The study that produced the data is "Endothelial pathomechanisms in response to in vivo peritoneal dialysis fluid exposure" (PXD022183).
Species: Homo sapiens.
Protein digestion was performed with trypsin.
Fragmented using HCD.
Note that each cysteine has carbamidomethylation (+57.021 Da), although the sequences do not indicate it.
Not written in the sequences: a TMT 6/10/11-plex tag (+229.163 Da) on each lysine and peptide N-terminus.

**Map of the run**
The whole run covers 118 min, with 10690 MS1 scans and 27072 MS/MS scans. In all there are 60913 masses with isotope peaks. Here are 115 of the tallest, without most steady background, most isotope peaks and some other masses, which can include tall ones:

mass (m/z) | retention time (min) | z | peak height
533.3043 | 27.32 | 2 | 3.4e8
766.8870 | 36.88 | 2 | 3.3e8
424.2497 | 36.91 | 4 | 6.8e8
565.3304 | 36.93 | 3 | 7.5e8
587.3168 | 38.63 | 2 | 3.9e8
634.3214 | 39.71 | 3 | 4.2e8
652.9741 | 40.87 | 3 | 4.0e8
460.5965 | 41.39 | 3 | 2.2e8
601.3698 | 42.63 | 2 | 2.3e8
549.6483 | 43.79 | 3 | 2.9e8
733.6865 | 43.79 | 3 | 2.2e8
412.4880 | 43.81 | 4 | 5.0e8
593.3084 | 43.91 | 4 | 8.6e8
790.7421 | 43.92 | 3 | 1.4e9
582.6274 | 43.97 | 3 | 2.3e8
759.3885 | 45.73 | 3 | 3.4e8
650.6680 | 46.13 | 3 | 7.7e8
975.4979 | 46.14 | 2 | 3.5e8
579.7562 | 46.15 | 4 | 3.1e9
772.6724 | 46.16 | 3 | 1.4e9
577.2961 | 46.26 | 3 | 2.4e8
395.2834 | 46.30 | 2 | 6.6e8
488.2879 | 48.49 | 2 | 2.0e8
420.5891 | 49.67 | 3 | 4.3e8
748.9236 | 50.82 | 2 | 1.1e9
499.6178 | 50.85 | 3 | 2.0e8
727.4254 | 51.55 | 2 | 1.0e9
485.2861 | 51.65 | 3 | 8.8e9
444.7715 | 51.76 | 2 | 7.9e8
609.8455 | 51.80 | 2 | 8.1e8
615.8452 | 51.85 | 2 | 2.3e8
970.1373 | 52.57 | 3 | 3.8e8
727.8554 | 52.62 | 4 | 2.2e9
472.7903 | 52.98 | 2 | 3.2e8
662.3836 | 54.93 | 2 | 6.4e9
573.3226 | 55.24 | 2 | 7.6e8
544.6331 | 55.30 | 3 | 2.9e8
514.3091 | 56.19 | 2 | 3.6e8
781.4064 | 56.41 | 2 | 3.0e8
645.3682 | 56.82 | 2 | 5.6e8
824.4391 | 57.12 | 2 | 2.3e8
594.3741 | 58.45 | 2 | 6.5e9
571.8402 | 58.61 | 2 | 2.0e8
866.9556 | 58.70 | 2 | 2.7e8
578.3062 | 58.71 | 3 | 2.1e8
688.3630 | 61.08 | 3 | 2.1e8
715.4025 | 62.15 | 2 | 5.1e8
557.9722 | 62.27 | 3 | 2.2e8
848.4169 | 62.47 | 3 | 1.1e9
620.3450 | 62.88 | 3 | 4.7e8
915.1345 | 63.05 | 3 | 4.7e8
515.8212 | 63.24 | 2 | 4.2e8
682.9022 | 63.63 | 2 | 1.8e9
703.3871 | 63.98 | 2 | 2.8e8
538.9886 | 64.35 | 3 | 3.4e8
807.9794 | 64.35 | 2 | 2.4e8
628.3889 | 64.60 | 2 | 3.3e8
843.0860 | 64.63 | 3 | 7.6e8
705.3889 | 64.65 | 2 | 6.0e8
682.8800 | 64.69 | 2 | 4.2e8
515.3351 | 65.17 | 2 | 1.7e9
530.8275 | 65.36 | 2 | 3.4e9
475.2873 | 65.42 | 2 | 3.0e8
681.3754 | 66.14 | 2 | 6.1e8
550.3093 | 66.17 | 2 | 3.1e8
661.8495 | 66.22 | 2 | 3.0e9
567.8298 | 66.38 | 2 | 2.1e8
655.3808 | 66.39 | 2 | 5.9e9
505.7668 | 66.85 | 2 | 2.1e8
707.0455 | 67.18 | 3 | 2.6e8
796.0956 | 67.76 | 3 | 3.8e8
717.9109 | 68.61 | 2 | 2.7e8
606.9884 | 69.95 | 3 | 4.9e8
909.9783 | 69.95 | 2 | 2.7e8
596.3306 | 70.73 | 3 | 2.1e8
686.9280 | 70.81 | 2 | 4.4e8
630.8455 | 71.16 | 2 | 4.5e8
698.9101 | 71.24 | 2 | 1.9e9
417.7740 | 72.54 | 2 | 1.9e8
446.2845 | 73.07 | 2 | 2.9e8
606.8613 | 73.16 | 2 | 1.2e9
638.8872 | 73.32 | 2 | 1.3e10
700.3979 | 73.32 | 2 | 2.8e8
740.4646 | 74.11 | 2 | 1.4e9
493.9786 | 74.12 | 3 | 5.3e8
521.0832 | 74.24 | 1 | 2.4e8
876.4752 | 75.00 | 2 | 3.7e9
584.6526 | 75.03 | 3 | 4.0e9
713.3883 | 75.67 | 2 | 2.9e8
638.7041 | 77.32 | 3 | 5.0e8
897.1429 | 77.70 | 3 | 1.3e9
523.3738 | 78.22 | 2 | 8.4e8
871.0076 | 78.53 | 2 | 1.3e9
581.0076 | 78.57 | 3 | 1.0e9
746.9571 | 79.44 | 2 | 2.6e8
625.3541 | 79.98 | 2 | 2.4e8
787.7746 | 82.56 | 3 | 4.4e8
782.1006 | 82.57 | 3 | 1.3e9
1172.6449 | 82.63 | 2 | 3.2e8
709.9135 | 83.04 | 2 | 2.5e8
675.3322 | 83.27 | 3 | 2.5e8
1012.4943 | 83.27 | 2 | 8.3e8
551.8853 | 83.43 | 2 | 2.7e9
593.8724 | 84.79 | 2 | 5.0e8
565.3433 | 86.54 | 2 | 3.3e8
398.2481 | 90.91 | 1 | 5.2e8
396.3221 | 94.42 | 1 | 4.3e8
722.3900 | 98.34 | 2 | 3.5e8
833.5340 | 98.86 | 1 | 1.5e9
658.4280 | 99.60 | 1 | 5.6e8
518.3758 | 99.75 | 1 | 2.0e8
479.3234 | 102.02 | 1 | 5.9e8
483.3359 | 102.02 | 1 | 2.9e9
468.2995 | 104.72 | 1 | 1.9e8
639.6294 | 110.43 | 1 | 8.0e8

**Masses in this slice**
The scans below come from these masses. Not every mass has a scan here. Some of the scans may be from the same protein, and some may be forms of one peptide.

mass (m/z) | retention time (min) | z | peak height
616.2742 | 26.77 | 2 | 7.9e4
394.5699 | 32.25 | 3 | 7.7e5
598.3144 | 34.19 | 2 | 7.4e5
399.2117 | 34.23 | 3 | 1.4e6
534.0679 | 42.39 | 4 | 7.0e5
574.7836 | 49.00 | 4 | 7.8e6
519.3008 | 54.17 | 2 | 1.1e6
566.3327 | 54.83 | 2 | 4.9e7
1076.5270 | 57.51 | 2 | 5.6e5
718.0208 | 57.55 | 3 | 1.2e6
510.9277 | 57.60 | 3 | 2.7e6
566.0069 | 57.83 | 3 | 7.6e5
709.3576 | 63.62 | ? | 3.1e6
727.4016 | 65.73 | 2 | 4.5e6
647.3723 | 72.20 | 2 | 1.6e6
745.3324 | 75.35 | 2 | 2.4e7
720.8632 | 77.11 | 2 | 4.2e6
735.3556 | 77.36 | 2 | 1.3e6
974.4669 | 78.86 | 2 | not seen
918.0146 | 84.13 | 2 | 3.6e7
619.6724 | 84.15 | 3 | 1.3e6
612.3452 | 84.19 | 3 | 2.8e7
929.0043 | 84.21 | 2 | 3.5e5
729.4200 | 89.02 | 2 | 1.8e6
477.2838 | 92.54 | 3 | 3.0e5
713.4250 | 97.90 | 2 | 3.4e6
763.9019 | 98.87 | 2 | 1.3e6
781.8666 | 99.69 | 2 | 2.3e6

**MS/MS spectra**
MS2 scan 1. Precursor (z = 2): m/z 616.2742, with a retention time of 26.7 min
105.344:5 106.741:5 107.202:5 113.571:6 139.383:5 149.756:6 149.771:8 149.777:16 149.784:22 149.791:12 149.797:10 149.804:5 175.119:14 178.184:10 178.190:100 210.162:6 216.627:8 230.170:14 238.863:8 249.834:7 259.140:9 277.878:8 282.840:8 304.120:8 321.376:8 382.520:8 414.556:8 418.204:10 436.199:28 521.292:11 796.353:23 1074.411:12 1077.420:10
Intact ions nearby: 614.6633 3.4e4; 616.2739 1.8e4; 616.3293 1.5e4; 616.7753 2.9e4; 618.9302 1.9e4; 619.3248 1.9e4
Labelled peaks: -
Top hit: no reliable match

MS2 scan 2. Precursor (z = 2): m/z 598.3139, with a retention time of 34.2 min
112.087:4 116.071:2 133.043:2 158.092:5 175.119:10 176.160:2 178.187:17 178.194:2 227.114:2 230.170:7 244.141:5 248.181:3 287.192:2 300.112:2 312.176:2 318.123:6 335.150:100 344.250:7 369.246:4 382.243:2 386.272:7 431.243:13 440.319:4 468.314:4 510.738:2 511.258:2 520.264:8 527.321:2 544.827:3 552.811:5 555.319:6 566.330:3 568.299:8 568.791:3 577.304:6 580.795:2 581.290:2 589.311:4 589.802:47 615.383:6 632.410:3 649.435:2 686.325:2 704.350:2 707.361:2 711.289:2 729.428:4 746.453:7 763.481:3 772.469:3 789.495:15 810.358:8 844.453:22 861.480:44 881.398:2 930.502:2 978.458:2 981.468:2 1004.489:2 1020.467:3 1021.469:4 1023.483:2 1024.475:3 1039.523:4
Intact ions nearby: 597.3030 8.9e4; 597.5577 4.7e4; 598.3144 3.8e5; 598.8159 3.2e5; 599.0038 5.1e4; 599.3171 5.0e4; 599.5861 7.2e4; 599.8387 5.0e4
Labelled peaks: y2 (335.15); precursor-NH3(2+) (589.80); b5 (861.48); b5-NH3 (844.45); b5(2+) (431.24); y1 (175.12); y6 (810.36); tag ion (230.17); b4 (746.45); b1 (386.27); y2-NH3 (318.12); b3-NH3 (615.38); y1-NH3 (158.09); precursor-H2O(2+) (589.31); b4-NH3 (729.43); b2-NH3 (468.31); imm. R-NH3 (112.09); b3 (632.41); y5 (711.29); imm. C(cam) (133.04); b6(2+) (511.26); b6-NH3 (1004.49)
Top hit: RVFNDCR (99%)
Protein: Guanine nucleotide-binding protein G(s) subunit alpha isoforms short (GNAS, P63092) (or a close relative)

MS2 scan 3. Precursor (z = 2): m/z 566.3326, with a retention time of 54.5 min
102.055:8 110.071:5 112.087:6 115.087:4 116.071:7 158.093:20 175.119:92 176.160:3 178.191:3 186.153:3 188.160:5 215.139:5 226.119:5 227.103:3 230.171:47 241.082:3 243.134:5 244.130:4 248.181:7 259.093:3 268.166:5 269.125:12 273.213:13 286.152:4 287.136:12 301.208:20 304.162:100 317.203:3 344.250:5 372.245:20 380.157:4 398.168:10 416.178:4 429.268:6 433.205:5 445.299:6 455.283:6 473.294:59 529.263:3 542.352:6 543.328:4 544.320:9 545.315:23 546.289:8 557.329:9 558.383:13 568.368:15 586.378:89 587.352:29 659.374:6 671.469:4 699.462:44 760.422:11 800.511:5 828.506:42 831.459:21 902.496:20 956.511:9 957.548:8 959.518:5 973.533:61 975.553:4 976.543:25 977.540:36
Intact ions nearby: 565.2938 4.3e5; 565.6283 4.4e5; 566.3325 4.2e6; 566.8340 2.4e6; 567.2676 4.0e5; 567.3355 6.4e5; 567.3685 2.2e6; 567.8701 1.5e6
Labelled peaks: y2 (304.16); y1 (175.12); b4 (586.38); b3 (473.29); tag ion (230.17); b5 (699.46); b6 (828.51); y7 (831.46); b1 (301.21); y1-NH3 (158.09); b2 (372.25); b4-H2O (568.37); a4 (558.38); a1 (273.21); y2-NH3 (287.14); y6 (760.42); precursor-H2O(2+) (557.33); b7 (957.55); y4 (546.29); imm. E (102.06); imm. R-NH3 (112.09); b3-H2O (455.28); a3 (445.30); y5 (659.37); a6 (800.51); int. IE (243.13); a2 (344.25); y3 (433.21); int. TI (215.14); y2-H2O (286.15); a5 (671.47); y3-NH3 (416.18); int. EE-H2O (241.08); y4-NH3 (529.26); int. EE (259.09)
Top hit: AATIIEER (99%)
Protein: A-kinase anchor protein 12 (AKAP12, Q02952)

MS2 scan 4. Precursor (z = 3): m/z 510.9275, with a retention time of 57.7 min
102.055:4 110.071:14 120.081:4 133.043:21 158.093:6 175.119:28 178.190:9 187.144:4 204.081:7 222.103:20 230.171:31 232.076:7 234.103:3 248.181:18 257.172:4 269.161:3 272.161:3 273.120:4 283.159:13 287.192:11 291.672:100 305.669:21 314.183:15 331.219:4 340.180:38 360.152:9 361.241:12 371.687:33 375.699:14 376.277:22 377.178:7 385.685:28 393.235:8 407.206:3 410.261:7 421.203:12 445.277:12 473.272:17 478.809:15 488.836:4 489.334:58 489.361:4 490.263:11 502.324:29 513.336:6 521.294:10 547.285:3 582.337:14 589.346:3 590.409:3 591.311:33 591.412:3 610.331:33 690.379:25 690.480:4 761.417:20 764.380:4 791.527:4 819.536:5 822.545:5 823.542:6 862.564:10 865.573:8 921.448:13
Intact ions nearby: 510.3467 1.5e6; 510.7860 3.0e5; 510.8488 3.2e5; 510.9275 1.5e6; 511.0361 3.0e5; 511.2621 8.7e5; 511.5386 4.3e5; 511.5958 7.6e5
Labelled peaks: y5 (591.31); b3 (610.33); tag ion (230.17); y1 (175.12); b4(2+) (385.69); y6 (690.38); b3(2+) (305.67); imm. C(cam) (133.04); y7 (761.42); b2 (473.27); imm. H (110.07); a3 (582.34); y8 (921.45); b5(2+) (421.20); a2 (445.28); b1 (287.19); y4 (490.26); y3-NH3 (360.15); y3 (377.18); y1-NH3 (158.09); y2-NH3 (273.12); int. AVT (272.16)
Top hit: GWHCAVTLSDR (99%)
Protein: Kelch-like protein 31 (KLHL31, Q9H511)

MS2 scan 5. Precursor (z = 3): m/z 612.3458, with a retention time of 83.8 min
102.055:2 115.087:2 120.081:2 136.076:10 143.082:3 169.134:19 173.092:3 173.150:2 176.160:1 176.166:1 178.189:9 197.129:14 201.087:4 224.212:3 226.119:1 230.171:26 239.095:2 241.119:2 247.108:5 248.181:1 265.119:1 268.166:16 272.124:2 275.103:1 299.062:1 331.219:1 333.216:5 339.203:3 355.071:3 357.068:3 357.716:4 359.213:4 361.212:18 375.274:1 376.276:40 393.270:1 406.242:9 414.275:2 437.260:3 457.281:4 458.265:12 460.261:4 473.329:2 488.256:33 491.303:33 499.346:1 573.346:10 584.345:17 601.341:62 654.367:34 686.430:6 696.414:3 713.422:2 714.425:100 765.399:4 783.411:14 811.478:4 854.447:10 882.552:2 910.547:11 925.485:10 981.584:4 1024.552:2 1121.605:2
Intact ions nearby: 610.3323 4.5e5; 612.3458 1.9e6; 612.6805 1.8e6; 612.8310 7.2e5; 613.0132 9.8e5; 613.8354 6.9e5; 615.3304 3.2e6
Labelled peaks: b4 (714.43); b3 (601.34); y1 (376.28); y3 (654.37); b2 (488.26); y2 (491.30); tag ion (230.17); int. PV-CO (169.13); int. PVA (268.17); int. PV (197.13); y4 (783.41); b6 (910.55); y5 (854.45); imm. Y (136.08); a3 (573.35); y6 (925.49); a4 (686.43); b7 (981.58); b5 (811.48); int. AE (201.09); b1 (359.21); a2 (460.26); y4-H2O (765.40); int. AA (143.08); int. AE-CO (173.09); int. PVAA (339.20); b4-H2O (696.41); int. AA-CO (115.09); imm. E (102.06); y8 (1121.61); a6 (882.55); int. AAE (272.12); y7 (1024.55); a1 (331.22)
Top hit: EEIIPVAAEYDK (99%)
Protein: Medium-chain specific acyl-CoA dehydrogenase, mitochondrial (ACADM, P11310)

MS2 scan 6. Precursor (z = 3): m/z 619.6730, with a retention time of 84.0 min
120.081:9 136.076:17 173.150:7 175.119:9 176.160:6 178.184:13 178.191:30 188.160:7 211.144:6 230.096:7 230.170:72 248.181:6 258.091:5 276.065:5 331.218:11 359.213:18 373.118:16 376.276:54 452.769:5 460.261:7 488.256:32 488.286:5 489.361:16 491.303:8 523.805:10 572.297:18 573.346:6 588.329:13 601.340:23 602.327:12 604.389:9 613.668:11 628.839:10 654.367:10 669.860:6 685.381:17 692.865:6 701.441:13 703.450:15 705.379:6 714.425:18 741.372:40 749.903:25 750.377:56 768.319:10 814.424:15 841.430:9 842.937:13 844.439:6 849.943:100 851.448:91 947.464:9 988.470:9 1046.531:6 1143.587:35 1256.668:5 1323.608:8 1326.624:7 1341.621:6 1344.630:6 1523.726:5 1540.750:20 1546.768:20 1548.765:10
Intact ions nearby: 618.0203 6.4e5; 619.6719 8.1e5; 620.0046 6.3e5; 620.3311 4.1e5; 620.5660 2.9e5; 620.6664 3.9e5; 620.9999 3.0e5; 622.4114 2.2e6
Compared with scan 5, the neutral mass is about 21.98 Da heavier. Shared peaks include that scan's b1, b2, b3, b4, y1, y2 and y3. Shifted by that mass: that scan's y6 to 947.46, y7 to 1046.53, y8 to 1143.59.
Labelled peaks: tag ion (230.17); y1 (376.28); y8 (1143.59); b2 (488.26); y11(2+) (749.90); b3 (601.34); b1 (359.21); y8(2+) (572.30); b4 (714.43); y10(2+) (685.38); imm. Y (136.08); precursor-H2O(3+) (613.67); a1 (331.22); y9(2+) (628.84); y3 (654.37); y6 (947.46); y2 (491.30); a2 (460.26); a3 (573.35); y7 (1046.53); y9 (1256.67)
Top hit: EEIIPVAAEYDK plus a sodium ion in place of a proton (+21.982 Da), site not determined (90%)
Protein: Medium-chain specific acyl-CoA dehydrogenase, mitochondrial (ACADM, P11310)

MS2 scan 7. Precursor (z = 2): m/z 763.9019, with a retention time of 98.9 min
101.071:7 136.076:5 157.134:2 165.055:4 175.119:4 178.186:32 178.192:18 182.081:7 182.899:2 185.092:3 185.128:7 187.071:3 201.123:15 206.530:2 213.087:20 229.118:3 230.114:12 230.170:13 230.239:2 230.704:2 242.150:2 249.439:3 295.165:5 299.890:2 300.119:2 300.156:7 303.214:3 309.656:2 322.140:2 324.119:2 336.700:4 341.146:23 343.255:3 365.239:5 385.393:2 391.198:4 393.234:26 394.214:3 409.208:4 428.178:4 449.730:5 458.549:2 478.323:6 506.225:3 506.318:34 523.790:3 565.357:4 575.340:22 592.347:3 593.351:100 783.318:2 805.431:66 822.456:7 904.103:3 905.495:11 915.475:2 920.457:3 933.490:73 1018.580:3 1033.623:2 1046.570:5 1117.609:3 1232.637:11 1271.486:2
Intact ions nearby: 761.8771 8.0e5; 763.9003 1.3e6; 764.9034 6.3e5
Labelled peaks: b3 (593.35); b6 (933.49); b5 (805.43); b2 (506.32); b1 (393.23); int. PDQ (341.15); b3-H2O (575.34); int. PD (213.09); int. IS (201.12); tag ion (230.17); b9 (1232.64); a6 (905.50); int. LA (185.13); imm. Q (101.07); y1 (182.08); int. LAD (300.16); a2 (478.32); a1 (365.24); imm. Y (136.08); y2 (295.17); b7 (1046.57); a3 (565.36); int. SPDQ (428.18); b8 (1117.61); a7 (1018.58); int. DL (229.12); int. AD (187.07); int. SP (185.09); b6-H2O (915.48); int. LA-CO (157.13); int. QL (242.15); int. SPD (300.12)
Top hit: YISPDQLADLY (99%)
Protein: Alpha-enolase (ENO1, P06733)

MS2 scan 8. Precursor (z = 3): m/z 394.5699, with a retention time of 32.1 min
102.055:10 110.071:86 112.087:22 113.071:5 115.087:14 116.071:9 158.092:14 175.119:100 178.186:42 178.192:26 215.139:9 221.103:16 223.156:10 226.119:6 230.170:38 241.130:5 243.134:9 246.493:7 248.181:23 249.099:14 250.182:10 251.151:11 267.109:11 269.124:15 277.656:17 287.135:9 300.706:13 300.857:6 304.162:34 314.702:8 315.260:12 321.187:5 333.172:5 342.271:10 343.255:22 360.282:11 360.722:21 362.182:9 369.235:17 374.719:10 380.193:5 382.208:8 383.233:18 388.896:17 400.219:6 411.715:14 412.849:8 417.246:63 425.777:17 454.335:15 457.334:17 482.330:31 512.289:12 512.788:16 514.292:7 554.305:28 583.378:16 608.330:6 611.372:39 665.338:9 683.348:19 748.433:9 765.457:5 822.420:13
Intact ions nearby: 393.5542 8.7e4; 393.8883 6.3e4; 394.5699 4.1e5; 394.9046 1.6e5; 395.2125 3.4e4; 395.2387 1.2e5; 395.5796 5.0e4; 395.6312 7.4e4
Labelled peaks: y1 (175.12); imm. H (110.07); y3 (417.25); b3-NH3 (611.37); tag ion (230.17); y2 (304.16); b2-NH3 (482.33); y4 (554.31); b1 (343.26); imm. R-NH3 (112.09); y5 (683.35); b4(2+) (383.23); precursor-NH3(3+) (388.90); y4(2+) (277.66); y1-NH3 (158.09); y6-NH3(2+) (411.72); int. EH-H2O (249.10); y6-NH3 (822.42); a1 (315.26); int. HL (251.15); int. EH (267.11); b2(2+) (250.18); int. HL-CO (223.16); imm. E (102.06); b4-NH3(2+) (374.72); y2-NH3 (287.14); y5-H2O (665.34); int. EHL-H2O (362.18); int. LE-CO (215.14); int. LE (243.13); b4-NH3 (748.43); b3(2+) (314.70); y3-NH3 (400.22); int. EHL (380.19); y5-H2O(2+) (333.17); b4 (765.46)
Top hit: LREHLER (99%)
Protein: IgG receptor FcRn large subunit p51 (FCGRT, P55899) (or a close relative)

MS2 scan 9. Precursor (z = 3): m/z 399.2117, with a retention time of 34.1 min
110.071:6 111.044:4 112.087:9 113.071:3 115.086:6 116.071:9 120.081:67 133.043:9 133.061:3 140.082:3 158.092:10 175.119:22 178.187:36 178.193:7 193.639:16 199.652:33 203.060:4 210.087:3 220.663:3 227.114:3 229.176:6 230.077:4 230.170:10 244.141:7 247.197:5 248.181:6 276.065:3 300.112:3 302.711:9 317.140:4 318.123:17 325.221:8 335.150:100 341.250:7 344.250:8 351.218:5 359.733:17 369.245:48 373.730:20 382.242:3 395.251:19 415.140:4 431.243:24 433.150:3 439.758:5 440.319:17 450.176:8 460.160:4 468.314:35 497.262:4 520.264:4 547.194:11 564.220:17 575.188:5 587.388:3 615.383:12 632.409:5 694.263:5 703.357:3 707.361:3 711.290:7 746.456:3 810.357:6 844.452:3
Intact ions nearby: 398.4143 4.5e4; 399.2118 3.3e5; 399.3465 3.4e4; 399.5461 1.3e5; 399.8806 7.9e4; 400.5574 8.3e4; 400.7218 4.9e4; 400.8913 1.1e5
Same neutral mass as scan 2, at another charge and at about the same time. Shared peaks include that scan's b3, b4, b5(2+), y1, y2, y5 and y6.
Labelled peaks: y2 (335.15); imm. F (120.08); b2-NH3 (468.31); b5(2+) (431.24); y1 (175.12); b4(2+) (373.73); y2-NH3 (318.12); y4 (564.22); b1(2+) (193.64); b3-NH3 (615.38); y4-NH3 (547.19); tag ion (230.17); y1-NH3 (158.09); imm. C(cam) (133.04); imm. R-NH3 (112.09); y3 (450.18); y5 (711.29); y6 (810.36); y5-NH3 (694.26); b3 (632.41); int. ND (230.08); y2-H2O (317.14); y3-NH3 (433.15); b4 (746.46); b5-NH3 (844.45); int. DC (276.07)
Top hit: RVFNDCR (99%)
Protein: Guanine nucleotide-binding protein G(s) subunit alpha isoforms short (GNAS, P63092) (or a close relative)

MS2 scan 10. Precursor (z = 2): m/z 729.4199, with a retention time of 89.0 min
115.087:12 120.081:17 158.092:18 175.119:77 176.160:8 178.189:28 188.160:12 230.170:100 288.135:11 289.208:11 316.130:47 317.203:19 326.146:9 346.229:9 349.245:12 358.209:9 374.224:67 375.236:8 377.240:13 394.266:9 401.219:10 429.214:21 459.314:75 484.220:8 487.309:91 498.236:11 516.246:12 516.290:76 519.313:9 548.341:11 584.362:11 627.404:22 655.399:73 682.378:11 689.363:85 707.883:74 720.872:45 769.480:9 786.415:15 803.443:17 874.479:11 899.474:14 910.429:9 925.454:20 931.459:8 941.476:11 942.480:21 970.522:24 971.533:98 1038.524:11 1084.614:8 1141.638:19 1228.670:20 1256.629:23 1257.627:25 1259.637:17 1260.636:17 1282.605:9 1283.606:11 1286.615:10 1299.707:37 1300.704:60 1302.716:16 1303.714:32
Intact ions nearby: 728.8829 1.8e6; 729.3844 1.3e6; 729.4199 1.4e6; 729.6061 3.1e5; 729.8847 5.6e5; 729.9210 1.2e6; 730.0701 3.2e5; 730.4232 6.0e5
Labelled peaks: tag ion (230.17); y8 (971.53); b3 (487.31); y5-NH3 (689.36); y1 (175.12); a3 (459.31); b5 (655.40); b2 (374.22); int. PW(+31.99) (316.13); b7 (970.52); a5 (627.40); int. PW(+31.99)I (429.21); y10 (1141.64); b1 (317.20); y1-NH3 (158.09); y6 (803.44); y6-NH3 (786.42); int. PW(+31.99)IS (516.25); b4 (584.36); a1 (289.21); y7 (874.48); int. PW(+31.99)-CO (288.14); a2 (346.23); y3-NH3 (358.21); int. PAPW(+31.99) (484.22); y3 (375.24); y9 (1084.61)
Top hit: SGLPAPW(+31.99)ISLR (90%)
Protein: IgG receptor FcRn large subunit p51 (FCGRT, P55899)

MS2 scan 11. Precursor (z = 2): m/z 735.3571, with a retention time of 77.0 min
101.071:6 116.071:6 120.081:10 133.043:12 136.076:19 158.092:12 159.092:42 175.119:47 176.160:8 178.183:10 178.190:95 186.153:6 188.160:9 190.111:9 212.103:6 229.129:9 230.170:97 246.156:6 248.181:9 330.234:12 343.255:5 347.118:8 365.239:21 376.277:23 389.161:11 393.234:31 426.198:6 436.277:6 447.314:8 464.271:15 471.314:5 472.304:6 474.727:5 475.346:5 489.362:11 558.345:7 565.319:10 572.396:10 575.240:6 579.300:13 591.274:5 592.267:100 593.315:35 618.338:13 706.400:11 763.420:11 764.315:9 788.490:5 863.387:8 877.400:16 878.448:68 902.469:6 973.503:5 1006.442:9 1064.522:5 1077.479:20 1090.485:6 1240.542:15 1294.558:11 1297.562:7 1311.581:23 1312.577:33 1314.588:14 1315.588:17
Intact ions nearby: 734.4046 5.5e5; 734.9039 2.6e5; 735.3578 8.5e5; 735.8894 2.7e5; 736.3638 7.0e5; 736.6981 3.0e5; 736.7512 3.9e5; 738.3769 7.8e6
Labelled peaks: y4 (592.27); tag ion (230.17); b6 (878.45); y1 (175.12); imm. W (159.09); b3 (593.32); b1 (393.23); a1 (365.24); y9 (1077.48); imm. Y (136.08); y7 (877.40); b2 (464.27); y1-NH3 (158.09); imm. C(cam) (133.04); b5 (763.42); y3-NH3 (389.16); b4 (706.40); a3 (565.32); y8 (1006.44); y2-NH3 (229.13); y6 (764.32); int. WC (347.12); y4-NH3 (575.24); a2 (436.28); y2 (246.16); b7 (1064.52)
Top hit: YAELGDWCAR (99%)
Protein: N-acylglucosamine 2-epimerase (RENBP, P51606)

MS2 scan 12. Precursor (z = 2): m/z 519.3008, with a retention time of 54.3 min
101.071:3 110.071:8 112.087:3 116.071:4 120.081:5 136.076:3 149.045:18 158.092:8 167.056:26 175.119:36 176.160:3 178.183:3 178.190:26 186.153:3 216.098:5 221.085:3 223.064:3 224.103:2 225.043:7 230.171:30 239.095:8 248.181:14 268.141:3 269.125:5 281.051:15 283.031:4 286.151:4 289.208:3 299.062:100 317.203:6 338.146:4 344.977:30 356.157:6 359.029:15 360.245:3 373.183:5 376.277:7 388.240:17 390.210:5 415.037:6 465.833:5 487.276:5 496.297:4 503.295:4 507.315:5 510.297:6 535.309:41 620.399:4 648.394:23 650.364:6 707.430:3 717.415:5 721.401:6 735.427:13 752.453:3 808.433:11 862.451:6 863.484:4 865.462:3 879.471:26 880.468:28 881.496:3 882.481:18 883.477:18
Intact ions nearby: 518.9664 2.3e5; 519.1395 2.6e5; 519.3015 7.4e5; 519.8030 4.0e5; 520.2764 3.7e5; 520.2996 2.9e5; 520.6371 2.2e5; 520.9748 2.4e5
Labelled peaks: b3 (535.31); y1 (175.12); tag ion (230.17); b4 (648.39); b2 (388.24); b5 (735.43); y1-NH3 (158.09); y6 (721.40); precursor-H2O(2+) (510.30); b1 (317.20); y5 (650.36); b5-H2O (717.42); imm. F (120.08); y3-NH3 (373.18); a3 (507.32); y3 (390.21); y2-NH3 (286.15); a4 (620.40); b6 (863.48); y4 (503.30); a1 (289.21); imm. R-NH3 (112.09); a2 (360.25); imm. Q (101.07); a5 (707.43)
Top hit: SAFLSQR (99%)
Protein: Nuclear pore complex protein Nup214 (NUP214, P35658)

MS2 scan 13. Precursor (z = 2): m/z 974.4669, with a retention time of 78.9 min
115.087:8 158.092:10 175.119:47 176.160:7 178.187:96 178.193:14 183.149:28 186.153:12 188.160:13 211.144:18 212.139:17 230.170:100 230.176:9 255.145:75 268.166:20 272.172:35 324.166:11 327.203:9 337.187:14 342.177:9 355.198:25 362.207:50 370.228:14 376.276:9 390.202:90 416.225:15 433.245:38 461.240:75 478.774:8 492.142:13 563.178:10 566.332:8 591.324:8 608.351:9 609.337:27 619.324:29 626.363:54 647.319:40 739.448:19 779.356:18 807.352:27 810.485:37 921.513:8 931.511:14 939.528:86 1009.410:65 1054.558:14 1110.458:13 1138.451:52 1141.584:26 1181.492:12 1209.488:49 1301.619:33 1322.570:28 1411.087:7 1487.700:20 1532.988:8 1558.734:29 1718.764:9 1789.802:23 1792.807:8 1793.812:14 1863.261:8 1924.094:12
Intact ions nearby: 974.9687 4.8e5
Labelled peaks: tag ion (230.17); b1 (390.20); y9 (939.53); y2-NH3 (255.15); b2 (461.24); b6 (1009.41); y6 (626.36); b7 (1138.45); a1 (362.21); b8 (1209.49); y1 (175.12); b3 (647.32); a2 (433.25); y8 (810.49); y2 (272.17); y12 (1301.62); y14 (1558.73); a3 (619.32); int. LP-CO (183.15); b9 (1322.57); y6-NH3 (609.34); b4 (807.35); y11 (1141.58); int. PLGS (355.20); int. PLG (268.17); y13 (1487.70); y7 (739.45); int. LP (211.14); a4 (779.36); y4 (416.23); y10 (1054.56); y7(2+) (370.23); int. CSDE (492.14); a7 (1110.46); a8 (1181.49); y1-NH3 (158.09); y6-H2O (608.35); y3-NH3 (342.18); y9-H2O (921.51)
Top hit: CAWCSDEALPLGSPR (99%)
Protein: Integrin beta-3 (ITGB3, P05106)

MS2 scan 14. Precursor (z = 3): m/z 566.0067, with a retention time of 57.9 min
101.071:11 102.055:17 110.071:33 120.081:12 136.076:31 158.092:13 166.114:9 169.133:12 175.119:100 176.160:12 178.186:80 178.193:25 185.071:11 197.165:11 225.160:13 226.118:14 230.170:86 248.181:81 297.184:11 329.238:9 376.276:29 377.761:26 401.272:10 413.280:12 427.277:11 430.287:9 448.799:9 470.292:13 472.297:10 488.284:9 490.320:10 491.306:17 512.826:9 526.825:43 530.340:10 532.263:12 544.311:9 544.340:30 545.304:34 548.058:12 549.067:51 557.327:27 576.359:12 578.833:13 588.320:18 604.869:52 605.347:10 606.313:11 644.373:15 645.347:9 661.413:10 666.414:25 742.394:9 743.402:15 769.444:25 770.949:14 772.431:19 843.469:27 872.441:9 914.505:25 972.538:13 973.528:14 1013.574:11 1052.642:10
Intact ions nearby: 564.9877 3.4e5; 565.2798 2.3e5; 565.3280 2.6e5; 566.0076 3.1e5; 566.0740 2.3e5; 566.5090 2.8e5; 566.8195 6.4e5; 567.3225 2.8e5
Labelled peaks: y1 (175.12); tag ion (230.17); b11(2+) (604.87); b9(2+) (526.83); y5 (545.30); y9 (843.47); y10 (914.51); b4-NH3 (666.41); y8 (772.43); b8(2+) (491.31); y6 (644.37); b2-NH3 (470.29); y1-NH3 (158.09); b10(2+) (576.36); b6(2+) (427.28); y11 (1013.57); b12(2+) (661.41); b9 (1052.64); y13(2+) (605.35); y4 (488.28)
Top hit: TRPVVAAGAVGLAQ(+0.98)R (98%)
Protein: Medium-chain specific acyl-CoA dehydrogenase, mitochondrial (ACADM, P11310)

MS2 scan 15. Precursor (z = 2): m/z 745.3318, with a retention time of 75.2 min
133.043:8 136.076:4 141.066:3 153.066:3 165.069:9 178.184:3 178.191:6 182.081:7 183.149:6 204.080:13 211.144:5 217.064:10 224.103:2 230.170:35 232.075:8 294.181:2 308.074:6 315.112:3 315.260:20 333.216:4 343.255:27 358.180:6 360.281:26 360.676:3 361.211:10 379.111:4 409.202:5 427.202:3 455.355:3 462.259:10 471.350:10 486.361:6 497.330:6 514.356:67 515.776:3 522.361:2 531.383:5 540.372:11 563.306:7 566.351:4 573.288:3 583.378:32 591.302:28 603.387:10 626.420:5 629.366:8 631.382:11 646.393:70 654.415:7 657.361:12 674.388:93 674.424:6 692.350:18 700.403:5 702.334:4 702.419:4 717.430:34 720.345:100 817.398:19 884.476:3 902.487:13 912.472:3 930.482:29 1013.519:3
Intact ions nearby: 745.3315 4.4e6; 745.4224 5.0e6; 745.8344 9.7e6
Labelled peaks: b4 (720.35); tag ion (230.17); b6 (930.48); b3 (591.30); b5 (817.40); a4 (692.35); a6 (902.49); b2 (462.26); b1 (361.21); imm. C(cam) (133.04); a3 (563.31); y1 (182.08); int. PLM(+15.99) (358.18); b4-H2O (702.33); imm. Y (136.08); int. M(+15.99)CA (379.11); a1 (333.22); b7-CH4SO (1013.52); b6-H2O (912.47); b3-H2O (573.29)
Top hit: MTEEPLM(+15.99)CAY (99%)
Protein: Medium-chain specific acyl-CoA dehydrogenase, mitochondrial (ACADM, P11310)

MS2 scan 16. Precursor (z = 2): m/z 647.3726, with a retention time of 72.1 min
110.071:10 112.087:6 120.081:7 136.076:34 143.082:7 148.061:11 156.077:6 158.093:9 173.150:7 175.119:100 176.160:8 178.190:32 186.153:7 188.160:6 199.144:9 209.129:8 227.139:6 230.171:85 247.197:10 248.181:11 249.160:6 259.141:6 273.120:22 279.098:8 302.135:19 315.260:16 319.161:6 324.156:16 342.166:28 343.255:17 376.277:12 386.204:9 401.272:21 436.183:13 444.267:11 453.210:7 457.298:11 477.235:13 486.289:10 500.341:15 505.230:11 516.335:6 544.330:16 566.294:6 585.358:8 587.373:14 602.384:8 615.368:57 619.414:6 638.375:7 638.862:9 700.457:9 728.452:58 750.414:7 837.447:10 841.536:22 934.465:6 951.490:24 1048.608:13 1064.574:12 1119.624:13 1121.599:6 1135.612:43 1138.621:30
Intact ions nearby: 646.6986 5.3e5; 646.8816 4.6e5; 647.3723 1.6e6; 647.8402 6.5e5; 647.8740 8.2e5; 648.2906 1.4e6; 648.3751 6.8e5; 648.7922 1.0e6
Labelled peaks: y1 (175.12); tag ion (230.17); b5 (728.45); b4 (615.37); imm. Y (136.08); y8 (951.49); b6 (841.54); y2-NH3 (273.12); b1 (343.26); a1 (315.26); b3 (544.33); a4 (587.37); b8 (1119.62); y3-NH3 (436.18); b2 (457.30); y7 (837.45); int. NSAI (386.20); y1-NH3 (158.09); precursor-NH3(2+) (638.86); a5 (700.46); int. YD (279.10); y3 (453.21); y6 (750.41); y4 (566.29); a3 (516.34); imm. R-NH3 (112.09); y8-NH3 (934.47)
Top hit: LNSAIIYDR (99%)
Protein: Ribonucleoside-diphosphate reductase large subunit (RRM1, P23921)

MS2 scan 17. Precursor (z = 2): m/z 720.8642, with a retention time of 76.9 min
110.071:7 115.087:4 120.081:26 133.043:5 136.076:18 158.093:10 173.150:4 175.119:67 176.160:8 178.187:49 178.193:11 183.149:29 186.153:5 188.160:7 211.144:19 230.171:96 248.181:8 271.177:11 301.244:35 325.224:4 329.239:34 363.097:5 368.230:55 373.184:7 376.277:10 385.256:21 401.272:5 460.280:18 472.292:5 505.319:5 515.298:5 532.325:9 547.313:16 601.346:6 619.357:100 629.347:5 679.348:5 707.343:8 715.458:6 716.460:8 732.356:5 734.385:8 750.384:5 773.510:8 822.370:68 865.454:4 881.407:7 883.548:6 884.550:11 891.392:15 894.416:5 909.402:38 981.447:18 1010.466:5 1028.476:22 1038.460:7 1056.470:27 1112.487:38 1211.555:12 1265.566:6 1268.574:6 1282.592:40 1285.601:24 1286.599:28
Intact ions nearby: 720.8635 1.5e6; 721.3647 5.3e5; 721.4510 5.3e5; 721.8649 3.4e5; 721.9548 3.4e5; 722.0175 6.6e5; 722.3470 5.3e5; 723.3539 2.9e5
Labelled peaks: y5 (619.36); tag ion (230.17); b5 (822.37); y1 (175.12); y3-NH3 (368.23); b6 (909.40); y9 (1112.49); a1 (301.24); b1 (329.24); int. PI-CO (183.15); b7 (1056.47); imm. F (120.08); a7 (1028.48); y3 (385.26); int. PI (211.14); b2 (460.28); y8 (981.45); b3 (547.31); b6-H2O (891.39); y2-NH3 (271.18); y1-NH3 (158.09); y4 (532.33); b4 (707.34); y6 (734.39); b7-H2O (1038.46); a6 (881.41); y5-H2O (601.35); imm. C(cam) (133.04); y4-NH3 (515.30); int. SCD (363.10); a4 (679.35); y7 (894.42)
Top hit: VMSCDSFPIR (99%)
Protein: Zinc finger CCCH-type antiviral protein 1 (ZC3HAV1, Q7Z2W4)

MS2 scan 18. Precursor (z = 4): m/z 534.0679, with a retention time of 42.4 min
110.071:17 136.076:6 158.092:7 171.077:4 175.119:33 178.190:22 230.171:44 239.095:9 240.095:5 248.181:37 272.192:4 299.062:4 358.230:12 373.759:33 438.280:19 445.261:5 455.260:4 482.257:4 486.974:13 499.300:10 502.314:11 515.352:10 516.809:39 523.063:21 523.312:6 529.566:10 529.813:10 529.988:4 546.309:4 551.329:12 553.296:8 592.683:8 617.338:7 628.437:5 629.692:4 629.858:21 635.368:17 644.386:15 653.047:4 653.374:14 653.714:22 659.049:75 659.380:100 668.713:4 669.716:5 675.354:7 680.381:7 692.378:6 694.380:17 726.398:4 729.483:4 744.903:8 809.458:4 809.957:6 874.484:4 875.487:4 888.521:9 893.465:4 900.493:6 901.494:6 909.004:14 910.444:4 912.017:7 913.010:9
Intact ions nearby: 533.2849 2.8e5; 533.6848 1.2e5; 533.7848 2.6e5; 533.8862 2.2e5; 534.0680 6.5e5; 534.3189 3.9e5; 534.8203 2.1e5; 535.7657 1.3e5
Labelled peaks: tag ion (230.17); b5(2+) (516.81); y1 (175.12); y4(2+) (373.76); b11(3+) (653.71); b7(2+) (629.86); y5(2+) (438.28); b8(2+) (694.38); y8(3+) (486.97); y7(2+) (551.33); b1 (358.23); precursor-H2O(4+) (529.57); precursor-NH3(4+) (529.81); y2-NH3 (515.35); y11(2+) (888.52); b9(2+) (744.90); y11(3+) (592.68); b4 (675.35); y1-NH3 (158.09); b2 (445.26); y3-NH3 (628.44); b3 (546.31); y4-NH3 (729.48); y9(3+) (529.99)
Top hit: QSTEKPEETLKR (99%)
Protein: A-kinase anchor protein 12 (AKAP12, Q02952)

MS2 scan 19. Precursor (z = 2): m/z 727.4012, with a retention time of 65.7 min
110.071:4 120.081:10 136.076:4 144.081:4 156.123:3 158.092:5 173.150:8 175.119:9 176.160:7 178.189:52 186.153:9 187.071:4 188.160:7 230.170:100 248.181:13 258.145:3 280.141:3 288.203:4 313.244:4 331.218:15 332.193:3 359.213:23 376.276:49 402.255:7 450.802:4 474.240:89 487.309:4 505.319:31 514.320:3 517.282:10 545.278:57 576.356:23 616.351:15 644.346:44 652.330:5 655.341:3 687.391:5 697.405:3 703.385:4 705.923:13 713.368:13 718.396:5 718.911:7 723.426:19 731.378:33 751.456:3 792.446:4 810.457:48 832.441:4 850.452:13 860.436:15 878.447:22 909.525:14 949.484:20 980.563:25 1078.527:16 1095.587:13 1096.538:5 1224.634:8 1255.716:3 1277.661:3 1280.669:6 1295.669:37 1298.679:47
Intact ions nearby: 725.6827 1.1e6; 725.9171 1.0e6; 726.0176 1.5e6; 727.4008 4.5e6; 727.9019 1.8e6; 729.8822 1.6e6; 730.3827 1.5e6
Labelled peaks: tag ion (230.17); b2 (474.24); b3 (545.28); y1 (376.28); y5 (810.46); b4 (644.35); b5 (731.38); y2 (505.32); y7 (980.56); y3 (576.36); b1 (359.21); b6 (878.45); b7 (949.48); y4 (723.43); b8 (1078.53); a4 (616.35); b6-H2O (860.44); a1 (331.22); y6 (909.53); y8 (1095.59); b5-H2O (713.37); a6 (850.45); imm. F (120.08); a3 (517.28); precursor-H2O(2+) (718.40); a5 (703.39); y5-H2O (792.45); y2-H2O (487.31); int. DA (187.07); int. AVS (258.15)
Top hit: EDAVSFAEK (99%)
Protein: NADH dehydrogenase [ubiquinone] iron-sulfur protein 4, mitochondrial (NDUFS4, O43181)

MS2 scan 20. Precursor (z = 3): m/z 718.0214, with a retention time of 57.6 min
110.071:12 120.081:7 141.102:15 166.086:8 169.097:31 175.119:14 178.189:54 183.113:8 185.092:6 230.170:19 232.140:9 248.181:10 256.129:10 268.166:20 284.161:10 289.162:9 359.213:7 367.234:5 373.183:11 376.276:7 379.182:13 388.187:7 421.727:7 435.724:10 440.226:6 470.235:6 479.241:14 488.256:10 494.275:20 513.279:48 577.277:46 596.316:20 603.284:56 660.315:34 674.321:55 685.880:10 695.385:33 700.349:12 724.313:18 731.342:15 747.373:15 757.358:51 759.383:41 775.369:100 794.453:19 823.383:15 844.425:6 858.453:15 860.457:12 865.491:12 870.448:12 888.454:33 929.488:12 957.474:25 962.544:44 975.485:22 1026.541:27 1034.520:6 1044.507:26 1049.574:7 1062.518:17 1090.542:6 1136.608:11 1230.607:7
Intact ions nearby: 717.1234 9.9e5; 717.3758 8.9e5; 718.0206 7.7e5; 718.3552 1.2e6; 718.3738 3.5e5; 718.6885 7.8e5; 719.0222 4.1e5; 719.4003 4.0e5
Labelled peaks: b5 (775.37); b3 (603.28); b4 (674.32); b5-H2O (757.36); y5-CH4SO (513.28); y5 (577.28); y7-CH4SO (759.38); y6-CH4SO (660.32); b6 (888.45); int. PA (169.10); y10-CH4SO (1026.54); b8-H2O (1044.51); b7-H2O (957.47); b7 (975.49); int. PAV (268.17); tag ion (230.17); y6 (724.31); b8 (1062.52); y8-CH4SO (858.45); a5 (747.37); int. PA-CO (141.10); y7 (823.38); y1 (175.12); a6 (860.46); y9-CH4SO (929.49); b6-H2O (870.45); b2 (488.26); int. SPA (256.13); y2 (232.14); b1 (359.21); b10 (1230.61); int. SP (185.09); y10 (1090.54); a8 (1034.52); int. PAVV (367.23)
Top hit: EEDATLSSPAVVM(+15.99)PTM(+15.99)GR (99%)
Protein: Methylmalonate-semialdehyde/malonate-semialdehyde dehydrogenase [acylating], mitochondrial (ALDH6A1, Q02252)

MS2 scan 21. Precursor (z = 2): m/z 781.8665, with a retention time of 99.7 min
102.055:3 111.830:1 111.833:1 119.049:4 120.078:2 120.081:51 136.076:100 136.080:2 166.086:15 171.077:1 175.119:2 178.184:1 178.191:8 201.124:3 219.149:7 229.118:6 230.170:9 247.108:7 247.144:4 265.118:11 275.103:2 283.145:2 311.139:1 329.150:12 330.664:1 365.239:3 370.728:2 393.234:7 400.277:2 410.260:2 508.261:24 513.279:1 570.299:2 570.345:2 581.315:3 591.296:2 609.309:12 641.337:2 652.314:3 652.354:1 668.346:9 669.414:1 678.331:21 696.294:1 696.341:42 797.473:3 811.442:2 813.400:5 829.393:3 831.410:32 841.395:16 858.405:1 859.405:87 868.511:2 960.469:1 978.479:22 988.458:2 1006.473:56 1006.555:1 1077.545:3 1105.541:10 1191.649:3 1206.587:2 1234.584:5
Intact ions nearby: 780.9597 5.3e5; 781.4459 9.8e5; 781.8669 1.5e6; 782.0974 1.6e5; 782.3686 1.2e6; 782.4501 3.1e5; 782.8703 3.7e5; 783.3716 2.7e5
Labelled peaks: imm. Y (136.08); b5 (859.41); b6 (1006.47); imm. F (120.08); b4 (696.34); a5 (831.41); b2 (508.26); a6 (978.48); b4-H2O (678.33); b5-H2O (841.40); y1 (166.09); y2 (329.15); b3 (609.31); b7 (1105.54); a4 (668.35); tag ion (230.17); b1 (393.23); int. FV-CO (219.15); int. VE (229.12); b8 (1234.58); int. FV (247.14); a1 (365.24); a7 (1077.55); int. VE-CO (201.12); imm. E (102.06); a3 (581.32); a8 (1206.59); b3-H2O (591.30); b6-H2O (988.46); y2-H2O (311.14)
Top hit: YDTSYFVEYF (99%)
Protein: Succinate dehydrogenase [ubiquinone] flavoprotein subunit, mitochondrial (SDHA, P31040)

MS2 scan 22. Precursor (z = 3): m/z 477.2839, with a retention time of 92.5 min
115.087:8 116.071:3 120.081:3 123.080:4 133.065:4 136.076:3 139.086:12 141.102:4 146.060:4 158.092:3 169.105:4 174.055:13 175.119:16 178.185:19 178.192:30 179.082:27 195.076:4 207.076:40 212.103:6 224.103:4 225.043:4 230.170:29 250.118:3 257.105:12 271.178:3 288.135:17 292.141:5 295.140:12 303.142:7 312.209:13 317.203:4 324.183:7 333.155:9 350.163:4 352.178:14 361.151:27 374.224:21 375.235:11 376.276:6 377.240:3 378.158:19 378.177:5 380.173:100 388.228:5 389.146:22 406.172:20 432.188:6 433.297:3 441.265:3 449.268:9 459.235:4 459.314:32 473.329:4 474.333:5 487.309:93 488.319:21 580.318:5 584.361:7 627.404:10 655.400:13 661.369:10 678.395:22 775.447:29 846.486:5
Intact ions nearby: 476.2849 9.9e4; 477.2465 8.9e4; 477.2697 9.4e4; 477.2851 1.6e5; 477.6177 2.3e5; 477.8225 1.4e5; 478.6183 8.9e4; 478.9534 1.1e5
Relative to scan 10, the neutral mass is about 28.00 Da lighter. Recurring here: scan 10's b1, b2, b3, b4, b5, y1 and y3. Moved by the same mass: that scan's y6 to 775.45, y7 to 846.49.
Labelled peaks: b3 (487.31); a3 (459.31); tag ion (230.17); y6 (775.45); y5 (678.40); y4 (488.32); b2 (374.22); y1 (175.12); b5 (655.40); y3 (375.24); y5-NH3 (661.37); a5 (627.40); b4 (584.36); y7 (846.49); y6(2+) (388.23); b1 (317.20); y2-NH3 (271.18); y1-NH3 (158.09)
Top hit: SGLPAPW(+3.99)ISLR (90%)
Protein: IgG receptor FcRn large subunit p51 (FCGRT, P55899)

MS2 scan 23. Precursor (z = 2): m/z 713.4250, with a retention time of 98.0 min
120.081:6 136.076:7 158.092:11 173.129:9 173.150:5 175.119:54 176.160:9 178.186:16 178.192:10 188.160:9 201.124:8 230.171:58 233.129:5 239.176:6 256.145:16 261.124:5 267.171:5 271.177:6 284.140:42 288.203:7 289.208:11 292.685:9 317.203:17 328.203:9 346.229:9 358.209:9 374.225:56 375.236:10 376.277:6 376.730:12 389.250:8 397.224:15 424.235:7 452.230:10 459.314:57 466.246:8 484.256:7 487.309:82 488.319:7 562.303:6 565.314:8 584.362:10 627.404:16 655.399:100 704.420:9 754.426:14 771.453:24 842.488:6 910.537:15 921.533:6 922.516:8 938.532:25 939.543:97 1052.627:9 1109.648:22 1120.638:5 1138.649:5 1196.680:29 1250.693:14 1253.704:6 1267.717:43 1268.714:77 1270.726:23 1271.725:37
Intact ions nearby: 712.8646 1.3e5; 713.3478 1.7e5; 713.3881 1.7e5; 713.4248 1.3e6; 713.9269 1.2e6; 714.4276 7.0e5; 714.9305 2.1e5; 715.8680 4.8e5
Against scan 22, the neutral mass is about 3.99 Da lighter. Recurring here: that scan's b1, b2, b3, b4, b5, y1, y3 and y4. Shifted by that mass: scan 22's y6 to 771.45, y7 to 842.49.
Labelled peaks: b5 (655.40); y8 (939.54); b3 (487.31); tag ion (230.17); a3 (459.31); b2 (374.23); y1 (175.12); int. PW (284.14); b7 (938.53); y6 (771.45); y10 (1109.65); b1 (317.20); a5 (627.40); int. PW-CO (256.15); int. PWI (397.22); a7 (910.54); y6-NH3 (754.43); y1-NH3 (158.09); a1 (289.21); int. PAPW (452.23); y3 (375.24); b4 (584.36); y9 (1052.63); int. IS-CO (173.13); precursor-H2O(2+) (704.42); y3-NH3 (358.21); a2 (346.23); y8-NH3 (922.52); int. PAPWI (565.31); int. IS (201.12); y4 (488.32); int. PWIS (484.26); y2 (288.20); y7 (842.49); y2-NH3 (271.18); y8-H2O (921.53); b9 (1138.65); b9-H2O (1120.64)
Top hit: SGLPAPWISLR (99%)
Protein: IgG receptor FcRn large subunit p51 (FCGRT, P55899)

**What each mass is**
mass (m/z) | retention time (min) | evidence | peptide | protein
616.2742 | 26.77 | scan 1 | not assigned | -
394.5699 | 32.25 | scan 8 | LREHLER | FCGRT (or a close relative)
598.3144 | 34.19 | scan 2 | RVFNDCR | GNAS (or a close relative)
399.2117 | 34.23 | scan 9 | RVFNDCR | GNAS (or a close relative)
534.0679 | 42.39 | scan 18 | QSTEKPEETLKR | AKAP12
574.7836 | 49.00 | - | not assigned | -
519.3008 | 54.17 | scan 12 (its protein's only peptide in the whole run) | SAFLSQR | NUP214 (rests on one peptide)
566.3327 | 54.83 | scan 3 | AATIIEER | AKAP12
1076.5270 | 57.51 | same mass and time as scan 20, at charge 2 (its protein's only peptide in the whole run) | EEDATLSSPAVVM(+15.99)PTM(+15.99)GR | ALDH6A1 (rests on one peptide)
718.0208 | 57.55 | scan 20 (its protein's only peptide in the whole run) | EEDATLSSPAVVM(+15.99)PTM(+15.99)GR | ALDH6A1 (rests on one peptide)
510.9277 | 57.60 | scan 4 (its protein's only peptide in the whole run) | GWHCAVTLSDR | KLHL31 (rests on one peptide)
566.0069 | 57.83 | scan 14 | TRPVVAAGAVGLAQ(+0.98)R | ACADM
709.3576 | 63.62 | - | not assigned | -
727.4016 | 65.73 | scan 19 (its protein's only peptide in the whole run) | EDAVSFAEK | NDUFS4 (rests on one peptide)
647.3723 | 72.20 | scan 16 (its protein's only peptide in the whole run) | LNSAIIYDR | RRM1 (rests on one peptide)
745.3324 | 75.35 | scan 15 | MTEEPLM(+15.99)CAY | ACADM
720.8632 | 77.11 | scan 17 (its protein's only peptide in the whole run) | VMSCDSFPIR | ZC3HAV1 (rests on one peptide)
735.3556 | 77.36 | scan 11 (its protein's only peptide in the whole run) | YAELGDWCAR | RENBP (rests on one peptide)
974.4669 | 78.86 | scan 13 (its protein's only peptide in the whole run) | CAWCSDEALPLGSPR | ITGB3 (rests on one peptide)
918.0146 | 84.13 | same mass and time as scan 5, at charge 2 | EEIIPVAAEYDK | ACADM
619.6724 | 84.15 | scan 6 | EEIIPVAAEYDK + a sodium ion in place of a proton (+21.982 Da) (site open) | ACADM
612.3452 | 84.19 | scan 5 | EEIIPVAAEYDK | ACADM
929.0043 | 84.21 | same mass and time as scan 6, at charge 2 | EEIIPVAAEYDK + a sodium ion in place of a proton (+21.982 Da) (site open) | ACADM
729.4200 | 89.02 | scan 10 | SGLPAPW(+31.99)ISLR | FCGRT
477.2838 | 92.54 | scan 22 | SGLPAPW(+3.99)ISLR | FCGRT
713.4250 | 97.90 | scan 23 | SGLPAPWISLR | FCGRT
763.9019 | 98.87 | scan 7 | YISPDQLADLY | ENO1
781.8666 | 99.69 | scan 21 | YDTSYFVEYF | SDHA

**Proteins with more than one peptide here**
- Scans 3 and 18: 2 peptides of A-kinase anchor protein 12 (AKAP12, Q02952). These scans cover residues 234-245 and 902-909 of its 1782 residues.
- Scans 5, 6, 14 and 15: 3 peptides of Medium-chain specific acyl-CoA dehydrogenase, mitochondrial (ACADM, P11310). These scans cover residues 58-69, 149-158 and 280-294 of its 421 residues.
- Scans 8, 10, 22 and 23: 2 peptides of IgG receptor FcRn large subunit p51 (FCGRT, P55899). These scans cover residues 186-192 and 326-336 of its 365 residues. 1 of the peptides could also come from a close relative.